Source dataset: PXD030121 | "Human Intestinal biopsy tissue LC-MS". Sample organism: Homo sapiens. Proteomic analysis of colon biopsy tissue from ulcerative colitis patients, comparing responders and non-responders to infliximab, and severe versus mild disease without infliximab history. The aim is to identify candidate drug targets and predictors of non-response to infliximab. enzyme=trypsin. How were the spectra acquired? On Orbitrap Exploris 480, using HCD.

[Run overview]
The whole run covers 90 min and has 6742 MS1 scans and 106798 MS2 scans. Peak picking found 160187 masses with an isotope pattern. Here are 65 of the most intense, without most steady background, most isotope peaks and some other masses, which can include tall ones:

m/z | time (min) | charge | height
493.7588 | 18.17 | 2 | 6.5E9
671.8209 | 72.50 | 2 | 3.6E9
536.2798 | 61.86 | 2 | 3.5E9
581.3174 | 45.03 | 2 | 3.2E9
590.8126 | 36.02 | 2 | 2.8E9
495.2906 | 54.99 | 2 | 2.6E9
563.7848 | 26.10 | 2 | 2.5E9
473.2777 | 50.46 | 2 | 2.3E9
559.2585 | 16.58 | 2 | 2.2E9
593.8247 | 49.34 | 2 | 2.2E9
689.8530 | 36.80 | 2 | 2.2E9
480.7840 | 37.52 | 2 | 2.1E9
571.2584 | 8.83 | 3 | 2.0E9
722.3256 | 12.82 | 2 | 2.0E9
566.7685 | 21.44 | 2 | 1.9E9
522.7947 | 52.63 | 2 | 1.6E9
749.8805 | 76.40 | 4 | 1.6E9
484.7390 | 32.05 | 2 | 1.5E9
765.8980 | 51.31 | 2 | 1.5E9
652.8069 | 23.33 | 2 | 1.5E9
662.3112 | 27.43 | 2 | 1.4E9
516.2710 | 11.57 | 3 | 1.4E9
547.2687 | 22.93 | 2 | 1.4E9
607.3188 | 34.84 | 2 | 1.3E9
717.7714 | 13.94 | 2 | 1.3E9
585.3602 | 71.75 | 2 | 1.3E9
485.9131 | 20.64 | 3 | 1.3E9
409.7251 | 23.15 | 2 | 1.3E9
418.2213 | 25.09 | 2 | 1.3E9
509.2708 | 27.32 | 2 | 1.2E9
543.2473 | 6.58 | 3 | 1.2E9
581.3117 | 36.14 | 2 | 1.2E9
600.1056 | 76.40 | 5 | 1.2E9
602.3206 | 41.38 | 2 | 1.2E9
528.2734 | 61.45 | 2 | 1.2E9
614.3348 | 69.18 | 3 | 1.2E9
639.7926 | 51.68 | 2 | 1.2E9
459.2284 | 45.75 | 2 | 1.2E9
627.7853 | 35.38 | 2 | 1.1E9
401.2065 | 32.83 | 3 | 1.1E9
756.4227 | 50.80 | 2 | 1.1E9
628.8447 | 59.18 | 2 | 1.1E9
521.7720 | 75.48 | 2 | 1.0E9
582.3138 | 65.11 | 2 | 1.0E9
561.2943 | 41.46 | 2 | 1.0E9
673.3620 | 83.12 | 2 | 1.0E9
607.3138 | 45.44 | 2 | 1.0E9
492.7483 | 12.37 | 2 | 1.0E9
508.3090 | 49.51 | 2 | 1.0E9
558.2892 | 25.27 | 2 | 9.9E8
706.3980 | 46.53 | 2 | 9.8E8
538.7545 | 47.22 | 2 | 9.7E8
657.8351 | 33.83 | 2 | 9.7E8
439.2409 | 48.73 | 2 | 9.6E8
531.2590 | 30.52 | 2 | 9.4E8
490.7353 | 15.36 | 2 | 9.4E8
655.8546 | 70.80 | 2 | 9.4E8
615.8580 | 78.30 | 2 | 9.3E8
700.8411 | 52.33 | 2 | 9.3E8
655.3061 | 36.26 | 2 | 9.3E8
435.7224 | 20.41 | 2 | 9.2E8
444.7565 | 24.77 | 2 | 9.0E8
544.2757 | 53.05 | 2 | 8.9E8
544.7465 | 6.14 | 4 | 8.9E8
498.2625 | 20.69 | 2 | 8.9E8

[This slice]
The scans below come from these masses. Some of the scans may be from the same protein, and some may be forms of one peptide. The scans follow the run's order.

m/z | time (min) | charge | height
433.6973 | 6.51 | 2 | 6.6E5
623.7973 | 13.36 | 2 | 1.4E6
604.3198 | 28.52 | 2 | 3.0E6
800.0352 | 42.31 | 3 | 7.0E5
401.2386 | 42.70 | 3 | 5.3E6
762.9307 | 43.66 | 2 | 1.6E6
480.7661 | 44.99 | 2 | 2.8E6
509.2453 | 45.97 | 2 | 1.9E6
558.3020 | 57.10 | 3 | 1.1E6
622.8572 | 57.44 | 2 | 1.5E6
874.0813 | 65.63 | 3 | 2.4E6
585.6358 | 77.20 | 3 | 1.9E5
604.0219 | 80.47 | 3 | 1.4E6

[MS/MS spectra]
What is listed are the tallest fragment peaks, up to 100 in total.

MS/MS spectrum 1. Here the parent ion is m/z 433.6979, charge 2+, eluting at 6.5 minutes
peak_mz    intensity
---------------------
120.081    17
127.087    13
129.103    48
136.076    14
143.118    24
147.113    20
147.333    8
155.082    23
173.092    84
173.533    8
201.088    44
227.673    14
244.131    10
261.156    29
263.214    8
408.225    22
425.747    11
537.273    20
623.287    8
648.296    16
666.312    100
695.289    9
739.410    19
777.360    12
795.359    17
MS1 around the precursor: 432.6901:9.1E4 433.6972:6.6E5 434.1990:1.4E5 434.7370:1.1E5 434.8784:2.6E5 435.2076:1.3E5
First choice: AEEEFNK
Chance of being right: 99%
Peak labels: y1 147.113; y2 261.156; y3 408.225; y4 537.273; y5 666.312; y6 795.359; b2 201.088; y1-H2O 129.103; y2-NH3 244.131; y5-H2O 648.296; a2 173.092; imm. F 120.081

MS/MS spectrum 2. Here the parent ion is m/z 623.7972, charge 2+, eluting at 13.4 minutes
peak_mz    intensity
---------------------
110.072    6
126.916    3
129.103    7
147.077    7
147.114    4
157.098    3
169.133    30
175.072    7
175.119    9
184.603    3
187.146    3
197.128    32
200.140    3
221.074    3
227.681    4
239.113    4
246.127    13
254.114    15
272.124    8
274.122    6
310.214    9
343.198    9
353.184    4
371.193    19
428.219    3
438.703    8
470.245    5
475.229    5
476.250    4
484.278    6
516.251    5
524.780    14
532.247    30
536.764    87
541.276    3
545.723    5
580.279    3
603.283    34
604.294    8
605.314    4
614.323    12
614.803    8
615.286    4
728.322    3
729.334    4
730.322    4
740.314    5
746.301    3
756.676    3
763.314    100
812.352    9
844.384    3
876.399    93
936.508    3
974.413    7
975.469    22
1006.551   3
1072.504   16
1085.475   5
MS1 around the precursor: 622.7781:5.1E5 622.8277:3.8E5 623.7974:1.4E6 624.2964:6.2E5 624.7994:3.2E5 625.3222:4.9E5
First choice: SSPVIC[+57.0215]AGGQDR
Chance of being right: 99%
Peak labels: y1 175.119; y4 475.229; y5 532.247; y6 603.283; y7 763.314; y8 876.399; y8 2+ 438.703; y9 975.469; y10 2+ 536.764; y11 2+ 580.279; b2 175.072; b3 272.124; b4 371.193; b5 484.278; b3-H2O 254.114; b4-H2O 353.184; a2 147.077; a4 343.198; precursor-NH3 2+ 615.286; internal-PV-CO 169.133; internal-PV 197.128; internal-IC[+57.0215]-CO 246.127; internal-IC[+57.0215] 274.122; internal-PVI 310.214; internal-PVIC[+57.0215] 470.245

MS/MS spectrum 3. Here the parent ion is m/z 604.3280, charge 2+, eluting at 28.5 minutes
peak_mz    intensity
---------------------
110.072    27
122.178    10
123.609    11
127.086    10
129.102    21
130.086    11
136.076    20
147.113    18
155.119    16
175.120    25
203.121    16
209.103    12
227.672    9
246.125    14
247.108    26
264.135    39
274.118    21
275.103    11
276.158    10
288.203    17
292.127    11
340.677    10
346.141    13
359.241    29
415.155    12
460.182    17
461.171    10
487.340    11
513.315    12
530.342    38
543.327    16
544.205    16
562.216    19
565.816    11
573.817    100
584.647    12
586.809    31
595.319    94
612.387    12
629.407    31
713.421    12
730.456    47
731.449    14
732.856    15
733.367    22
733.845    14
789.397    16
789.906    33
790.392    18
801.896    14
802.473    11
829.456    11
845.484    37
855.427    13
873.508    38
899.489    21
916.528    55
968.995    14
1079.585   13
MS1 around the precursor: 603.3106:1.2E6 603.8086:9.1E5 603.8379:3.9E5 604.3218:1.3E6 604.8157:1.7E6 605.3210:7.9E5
First choice: QYADTVK[+43.0058]ALR
Chance of being right: 90%
Peak labels: y1 175.120; y2 288.203; y3 359.241; y4 530.342; y5 629.407; y6 730.456; y7 845.484; y8 916.528; y9 1079.585; b2 292.127; y4-NH3 513.315; y5-NH3 612.387; y6-NH3 713.421; y8-NH3 899.489; b2-H2O 274.118; b2-NH3 275.103; b3-NH3 346.141; b4-H2O 460.182; b4-NH3 461.171; b5-NH3 562.216; a2 264.135; precursor-H2O 2+ 595.319; imm. Y 136.076

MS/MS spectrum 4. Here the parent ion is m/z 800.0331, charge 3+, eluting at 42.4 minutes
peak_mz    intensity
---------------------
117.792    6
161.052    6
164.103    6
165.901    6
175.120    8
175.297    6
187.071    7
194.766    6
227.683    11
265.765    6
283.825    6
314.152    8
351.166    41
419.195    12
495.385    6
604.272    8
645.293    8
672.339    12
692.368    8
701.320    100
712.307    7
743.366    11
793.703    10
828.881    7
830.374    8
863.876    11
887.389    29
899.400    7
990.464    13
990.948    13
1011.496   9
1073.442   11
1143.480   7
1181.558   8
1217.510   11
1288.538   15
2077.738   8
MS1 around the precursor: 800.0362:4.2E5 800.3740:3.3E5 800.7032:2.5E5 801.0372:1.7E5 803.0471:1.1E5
First choice: MSISPGVAGPGGVAGSGEGEPGEDAGR
Chance of being right: 90%
Peak labels: y1 175.120; y6 604.272; y7 701.320; y7 2+ 351.166; y8 830.374; y9 887.389; y11 1073.442; y13 1217.510; y14 1288.538; y20 2+ 863.876; y23 2+ 990.464; b4 419.195; b7 672.339; b8 743.366; b12 1011.496; b3-H2O 314.152; internal-GE 187.071

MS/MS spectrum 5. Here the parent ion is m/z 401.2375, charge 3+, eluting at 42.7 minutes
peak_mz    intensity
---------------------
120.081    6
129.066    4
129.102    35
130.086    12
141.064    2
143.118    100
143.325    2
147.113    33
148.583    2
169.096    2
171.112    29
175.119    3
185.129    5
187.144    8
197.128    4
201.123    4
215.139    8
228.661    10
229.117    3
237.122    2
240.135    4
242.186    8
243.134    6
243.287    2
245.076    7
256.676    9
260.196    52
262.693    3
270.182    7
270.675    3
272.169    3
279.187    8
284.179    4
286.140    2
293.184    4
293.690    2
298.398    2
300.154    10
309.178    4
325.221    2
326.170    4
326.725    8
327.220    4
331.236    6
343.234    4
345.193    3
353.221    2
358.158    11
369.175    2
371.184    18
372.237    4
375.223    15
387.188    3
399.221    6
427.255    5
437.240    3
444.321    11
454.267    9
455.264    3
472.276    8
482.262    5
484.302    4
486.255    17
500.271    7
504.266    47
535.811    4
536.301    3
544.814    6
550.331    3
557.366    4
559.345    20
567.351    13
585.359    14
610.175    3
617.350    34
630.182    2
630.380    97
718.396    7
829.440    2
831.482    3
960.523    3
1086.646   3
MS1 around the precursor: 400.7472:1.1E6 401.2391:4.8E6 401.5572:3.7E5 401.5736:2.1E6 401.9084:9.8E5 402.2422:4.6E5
First choice: LKELTLEDLK
Chance of being right: 99%
Peak labels: y1 147.113; y2 260.196; y3 375.223; y4 504.266; y5 617.350; y5 2+ 309.178; y6 718.396; y7 831.482; y8 960.523; y9 2+ 544.814; b2 242.186; b5 585.359; b5 2+ 293.184; y1-H2O 129.102; y1-NH3 130.086; y4-H2O 486.255; y9-H2O 2+ 535.811; y9-NH3 2+ 536.301; b3-H2O 353.221; b5-H2O 567.351; b5-H2O 2+ 284.179; a3 343.234; a5 557.366; internal-LED 358.158; internal-KELT 472.276

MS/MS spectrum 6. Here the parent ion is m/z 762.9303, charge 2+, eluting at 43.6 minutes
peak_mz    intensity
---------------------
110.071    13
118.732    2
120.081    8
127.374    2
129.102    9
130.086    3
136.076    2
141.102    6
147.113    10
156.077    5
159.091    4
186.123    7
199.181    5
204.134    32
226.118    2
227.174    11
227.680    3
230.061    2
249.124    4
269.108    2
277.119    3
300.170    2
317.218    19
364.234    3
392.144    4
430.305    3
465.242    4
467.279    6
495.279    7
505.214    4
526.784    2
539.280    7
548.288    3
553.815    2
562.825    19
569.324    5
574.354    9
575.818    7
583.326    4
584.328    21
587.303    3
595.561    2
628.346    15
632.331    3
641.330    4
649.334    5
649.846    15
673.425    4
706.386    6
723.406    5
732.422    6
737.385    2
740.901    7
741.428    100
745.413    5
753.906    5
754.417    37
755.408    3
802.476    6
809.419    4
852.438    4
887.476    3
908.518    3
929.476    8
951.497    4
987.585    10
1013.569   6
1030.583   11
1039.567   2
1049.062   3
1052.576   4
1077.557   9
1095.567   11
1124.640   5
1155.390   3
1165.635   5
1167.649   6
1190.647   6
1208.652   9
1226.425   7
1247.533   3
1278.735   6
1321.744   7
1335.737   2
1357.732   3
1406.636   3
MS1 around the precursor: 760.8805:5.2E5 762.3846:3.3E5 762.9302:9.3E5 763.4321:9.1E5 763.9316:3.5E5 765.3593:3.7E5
First choice: LLMHGK[+43.0058]EVGSIIGK
Chance of being right: 90%
Peak labels: y1 147.113; y2 204.134; y3 317.218; y4 430.305; y6 574.354; y7 673.425; y8 802.476; y10 1030.583; y11 1167.649; y11 2+ 584.328; y12 2+ 649.846; y13 2+ 706.386; b2 227.174; b4 495.279; b6 723.406; b7 852.438; b8 951.497; b10 1095.567; b10 2+ 548.288; b11 1208.652; b12 1321.744; y1-H2O 129.102; y1-NH3 130.086; y2-H2O 186.123; y10-NH3 1013.569; y11-NH3 2+ 575.818; y12-NH3 2+ 641.330; b10-H2O 1077.557; b10-H2O 2+ 539.280; b11-H2O 1190.647; a2 199.181; a4 467.279; precursor-NH3 2+ 754.417; internal-MH 269.108; imm. H 110.071

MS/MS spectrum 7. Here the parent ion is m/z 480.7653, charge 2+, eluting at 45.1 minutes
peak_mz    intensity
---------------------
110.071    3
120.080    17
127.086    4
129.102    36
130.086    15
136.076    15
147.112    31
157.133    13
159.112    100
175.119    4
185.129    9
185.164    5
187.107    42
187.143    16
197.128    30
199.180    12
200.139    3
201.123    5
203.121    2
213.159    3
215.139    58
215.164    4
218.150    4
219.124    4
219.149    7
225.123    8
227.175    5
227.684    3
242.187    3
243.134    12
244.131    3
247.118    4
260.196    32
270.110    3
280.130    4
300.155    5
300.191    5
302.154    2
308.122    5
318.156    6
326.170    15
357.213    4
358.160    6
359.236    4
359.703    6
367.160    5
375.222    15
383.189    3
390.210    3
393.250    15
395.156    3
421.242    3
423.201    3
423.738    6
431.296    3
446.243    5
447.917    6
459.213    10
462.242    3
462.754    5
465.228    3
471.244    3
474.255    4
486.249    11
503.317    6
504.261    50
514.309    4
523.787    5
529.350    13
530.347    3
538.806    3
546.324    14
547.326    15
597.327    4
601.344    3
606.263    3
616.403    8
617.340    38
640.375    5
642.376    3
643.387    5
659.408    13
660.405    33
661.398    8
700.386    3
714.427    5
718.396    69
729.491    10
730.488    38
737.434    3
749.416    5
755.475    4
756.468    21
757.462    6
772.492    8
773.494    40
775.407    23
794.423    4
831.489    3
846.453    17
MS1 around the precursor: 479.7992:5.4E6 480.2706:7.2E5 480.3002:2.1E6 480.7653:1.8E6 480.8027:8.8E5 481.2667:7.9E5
Compared with scan 5, the neutral mass is about 241.17 Da lighter. Shared peaks include that scan's y1, y2, y3, y4, y5, y6 and y7.
First choice: ELTLEDLK
Chance of being right: 99%
Peak labels: y1 147.112; y2 260.196; y3 375.222; y4 504.261; y5 617.340; y6 718.396; y6 2+ 359.703; y7 831.489; b2 243.134; y1-H2O 129.102; y1-NH3 130.086; y2-H2O 242.187; y3-H2O 357.213; y4-H2O 486.249; y6-H2O 700.386; b2-H2O 225.123; b3-H2O 326.170; a2 215.139; internal-LED 358.160; internal-LEDL 471.244
Looks chimeric with: LADMGIAIR/2 at m/z 480.27, with y1 175.119; b2 185.129; b3 300.155; y3 359.236; y7 775.407; y8 846.453

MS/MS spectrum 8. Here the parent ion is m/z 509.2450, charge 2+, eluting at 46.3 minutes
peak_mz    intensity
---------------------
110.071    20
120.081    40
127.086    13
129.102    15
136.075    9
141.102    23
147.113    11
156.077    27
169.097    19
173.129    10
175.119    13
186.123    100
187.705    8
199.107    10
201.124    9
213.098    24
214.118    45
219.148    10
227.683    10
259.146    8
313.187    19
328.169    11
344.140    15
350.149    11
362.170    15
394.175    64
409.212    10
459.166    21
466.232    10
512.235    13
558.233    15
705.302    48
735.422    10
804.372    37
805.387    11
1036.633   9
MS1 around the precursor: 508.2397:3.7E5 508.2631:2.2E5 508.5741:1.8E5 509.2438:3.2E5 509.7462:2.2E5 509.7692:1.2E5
First choice: NVVFVDMGH
Chance of being right: 99%
Peak labels: y1 156.077; y2 213.098; y3 344.140; y4 459.166; y5 558.233; y6 705.302; y7 804.372; b2 214.118; b3 313.187; b7 805.387; a2 186.123; internal-FVD 362.170; imm. H 110.071; imm. F 120.081

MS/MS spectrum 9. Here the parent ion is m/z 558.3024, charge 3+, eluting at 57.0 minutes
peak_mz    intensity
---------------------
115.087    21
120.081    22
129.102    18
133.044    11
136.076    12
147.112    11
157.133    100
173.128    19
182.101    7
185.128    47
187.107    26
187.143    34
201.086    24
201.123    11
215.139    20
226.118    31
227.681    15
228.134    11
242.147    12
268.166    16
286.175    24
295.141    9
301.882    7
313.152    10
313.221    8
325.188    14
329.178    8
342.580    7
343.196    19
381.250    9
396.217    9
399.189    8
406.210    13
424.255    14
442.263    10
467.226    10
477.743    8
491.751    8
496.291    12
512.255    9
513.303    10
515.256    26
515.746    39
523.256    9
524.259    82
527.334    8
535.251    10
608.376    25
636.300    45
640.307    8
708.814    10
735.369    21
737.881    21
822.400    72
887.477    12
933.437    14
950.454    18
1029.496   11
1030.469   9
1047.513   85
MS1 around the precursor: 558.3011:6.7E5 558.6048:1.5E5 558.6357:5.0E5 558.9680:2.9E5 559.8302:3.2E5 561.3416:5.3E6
First choice: AITIAGVPQSVTEC[+57.0215]VK
Chance of being right: 99%
Peak labels: y1 147.112; y3 406.210; y4 535.251; y5 636.300; y6 735.369; y7 822.400; y8 950.454; y9 1047.513; y9 2+ 524.259; b2 185.128; b3 286.175; y1-H2O 129.102; y8-NH3 933.437; y9-H2O 1029.496; y9-H2O 2+ 515.256; y9-NH3 2+ 515.746; b3-H2O 268.166; b4-H2O 381.250; b7-H2O 608.376; a2 157.133; internal-VT-CO 173.128; internal-SV 187.107; internal-IT-CO 187.143; internal-VT 201.123; internal-IT 215.139; internal-PQ 226.118; internal-AGV 228.134; internal-IAG 242.147; internal-PQS-H2O 295.141; internal-PQS 313.152; internal-VPQ 325.188; internal-TIAG 343.196; imm. C(cam) 133.044

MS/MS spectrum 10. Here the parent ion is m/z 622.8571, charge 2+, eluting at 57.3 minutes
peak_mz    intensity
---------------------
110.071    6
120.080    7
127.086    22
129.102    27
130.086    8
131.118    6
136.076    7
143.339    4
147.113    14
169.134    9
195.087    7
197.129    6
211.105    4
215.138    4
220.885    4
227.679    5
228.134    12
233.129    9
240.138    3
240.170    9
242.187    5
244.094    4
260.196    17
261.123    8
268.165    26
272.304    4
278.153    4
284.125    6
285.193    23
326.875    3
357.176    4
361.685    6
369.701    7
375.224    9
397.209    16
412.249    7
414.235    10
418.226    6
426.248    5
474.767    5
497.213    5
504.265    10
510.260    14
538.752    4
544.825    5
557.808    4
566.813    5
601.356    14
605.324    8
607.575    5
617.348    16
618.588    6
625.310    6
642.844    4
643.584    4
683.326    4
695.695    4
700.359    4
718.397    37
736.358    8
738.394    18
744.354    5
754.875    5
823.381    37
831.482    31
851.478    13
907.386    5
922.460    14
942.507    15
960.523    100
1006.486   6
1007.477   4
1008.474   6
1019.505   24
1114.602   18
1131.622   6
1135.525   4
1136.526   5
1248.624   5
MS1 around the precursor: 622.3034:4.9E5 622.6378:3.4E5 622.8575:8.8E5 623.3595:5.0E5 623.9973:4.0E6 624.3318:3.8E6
Relative to scan 5, the neutral mass is about 43.01 Da heavier. The peaks in common include that scan's y1, y2, y3, y4, y5, y6, y7 and y8. Shifted by that mass: that scan's b2 to 285.193.
First choice: LK[+43.0058]ELTLEDLK
Chance of being right: 90%
Peak labels: y1 147.113; y2 260.196; y3 375.224; y4 504.265; y5 617.348; y6 718.397; y7 831.482; y8 960.523; y9 1131.622; b2 285.193; b3 414.235; y1-H2O 129.102; y1-NH3 130.086; y2-H2O 242.187; y8-H2O 942.507; y9-NH3 1114.602; y9-NH3 2+ 557.808; b2-NH3 268.165; b3-NH3 397.209; internal-LT-H2O 197.129; internal-LT 215.138

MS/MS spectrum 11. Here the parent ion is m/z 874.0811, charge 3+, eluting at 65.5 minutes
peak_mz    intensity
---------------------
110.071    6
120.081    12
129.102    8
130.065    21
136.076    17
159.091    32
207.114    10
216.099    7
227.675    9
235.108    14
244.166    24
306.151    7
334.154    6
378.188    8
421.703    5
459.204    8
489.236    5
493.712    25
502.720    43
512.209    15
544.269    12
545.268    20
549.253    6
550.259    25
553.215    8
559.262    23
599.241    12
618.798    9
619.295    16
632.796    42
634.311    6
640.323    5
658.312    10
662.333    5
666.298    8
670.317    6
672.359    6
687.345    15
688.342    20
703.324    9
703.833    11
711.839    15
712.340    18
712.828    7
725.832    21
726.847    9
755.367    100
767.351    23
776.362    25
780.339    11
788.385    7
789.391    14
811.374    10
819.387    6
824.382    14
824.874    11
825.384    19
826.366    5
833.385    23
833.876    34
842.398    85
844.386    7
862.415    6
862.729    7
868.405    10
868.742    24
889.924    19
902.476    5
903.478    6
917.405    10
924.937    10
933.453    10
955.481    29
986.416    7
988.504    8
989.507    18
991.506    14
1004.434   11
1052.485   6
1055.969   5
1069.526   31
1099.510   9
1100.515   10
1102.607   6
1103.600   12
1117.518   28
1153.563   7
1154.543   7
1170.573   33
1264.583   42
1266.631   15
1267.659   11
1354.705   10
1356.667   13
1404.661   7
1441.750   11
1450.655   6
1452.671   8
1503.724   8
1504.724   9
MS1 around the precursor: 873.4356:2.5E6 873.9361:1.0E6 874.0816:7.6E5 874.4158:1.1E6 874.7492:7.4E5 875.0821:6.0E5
First choice: unassigned

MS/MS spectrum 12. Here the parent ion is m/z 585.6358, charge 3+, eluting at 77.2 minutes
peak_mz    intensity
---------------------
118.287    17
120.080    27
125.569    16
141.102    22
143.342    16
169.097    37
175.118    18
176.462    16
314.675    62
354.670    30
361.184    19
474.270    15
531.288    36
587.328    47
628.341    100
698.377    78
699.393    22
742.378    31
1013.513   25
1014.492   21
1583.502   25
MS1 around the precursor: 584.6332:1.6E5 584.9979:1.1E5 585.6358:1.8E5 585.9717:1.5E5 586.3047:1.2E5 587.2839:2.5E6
First choice: PALTSLDLSDNPGLGER
Chance of being right: 99%
Peak labels: y1 175.118; y3 361.184; y4 474.270; y5 531.288; y6 628.341; y6 2+ 314.675; y7 742.378; b2 169.097; b7 698.377; b10 1013.513; a2 141.102

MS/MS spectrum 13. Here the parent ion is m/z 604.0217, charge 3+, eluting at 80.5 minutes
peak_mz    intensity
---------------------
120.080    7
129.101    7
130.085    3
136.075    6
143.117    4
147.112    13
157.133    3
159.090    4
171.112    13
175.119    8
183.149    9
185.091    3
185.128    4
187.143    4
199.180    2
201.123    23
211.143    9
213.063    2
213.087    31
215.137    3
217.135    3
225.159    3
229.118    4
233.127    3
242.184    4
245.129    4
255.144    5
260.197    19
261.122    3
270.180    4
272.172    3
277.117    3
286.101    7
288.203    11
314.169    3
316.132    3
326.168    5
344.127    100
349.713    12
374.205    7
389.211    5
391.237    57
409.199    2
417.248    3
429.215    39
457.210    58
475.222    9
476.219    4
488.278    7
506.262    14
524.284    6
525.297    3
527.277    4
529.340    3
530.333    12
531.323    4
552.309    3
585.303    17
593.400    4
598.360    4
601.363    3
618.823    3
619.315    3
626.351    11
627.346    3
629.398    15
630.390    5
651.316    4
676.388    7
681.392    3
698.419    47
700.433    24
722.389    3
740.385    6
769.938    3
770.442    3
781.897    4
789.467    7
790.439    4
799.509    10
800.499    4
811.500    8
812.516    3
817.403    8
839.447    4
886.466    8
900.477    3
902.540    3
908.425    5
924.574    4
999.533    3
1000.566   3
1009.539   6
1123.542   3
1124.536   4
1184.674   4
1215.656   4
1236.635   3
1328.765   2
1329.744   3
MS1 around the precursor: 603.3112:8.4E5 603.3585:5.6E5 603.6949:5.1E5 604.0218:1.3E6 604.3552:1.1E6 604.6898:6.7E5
First choice: IAEVGGVPYLLPLVNQK
Chance of being right: 99%
Peak labels: y1 147.112; y3 389.211; y4 488.278; y5 601.363; y6 698.419; y6 2+ 349.713; y7 811.500; y8 924.574; y10 1184.674; b2 185.128; b3 314.169; b6 527.277; b7 626.351; b9 886.466; b10 999.533; y1-H2O 129.101; y1-NH3 130.085; y6-NH3 681.392; a2 157.133; imm. Y 136.075

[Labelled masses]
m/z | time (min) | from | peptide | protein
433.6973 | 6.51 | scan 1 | AEEEFNK | BIN2
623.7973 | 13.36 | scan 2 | SSPVIC[+57.0215]AGGQDR | PCBP1
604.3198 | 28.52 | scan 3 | QYADTVK[+43.0058]ALR | CD14
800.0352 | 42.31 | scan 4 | MSISPGVAGPGGVAGSGEGEPGEDAGR | ZBP1
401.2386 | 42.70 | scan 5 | LKELTLEDLK | CD14
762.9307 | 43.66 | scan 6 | LLMHGK[+43.0058]EVGSIIGK | PCBP1 (or a close relative)
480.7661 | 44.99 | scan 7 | ELTLEDLK | CD14
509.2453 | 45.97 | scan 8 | NVVFVDMGH | HSPA4
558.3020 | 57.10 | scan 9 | AITIAGVPQSVTEC[+57.0215]VK | PCBP1
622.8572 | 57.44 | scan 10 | LK[+43.0058]ELTLEDLK | CD14
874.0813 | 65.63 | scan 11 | not assigned | -
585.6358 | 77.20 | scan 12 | PALTSLDLSDNPGLGER | CD14
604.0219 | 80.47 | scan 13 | IAEVGGVPYLLPLVNQK | C11orf54

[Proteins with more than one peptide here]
- Scans 2, 6 and 9: 3 peptides of Poly(rC)-binding protein 1 (PCBP1, Q15365). These scans cover residues 18-31, 145-160 and 189-200 of its 356 residues. 1 of the peptides could also come from a close relative.
- Scans 3, 5, 7, 10 and 12: 4 peptides of Monocyte differentiation antigen CD14 (CD14, P08571). These scans cover residues 81-90, 118-127 and 194-210 of its 375 residues.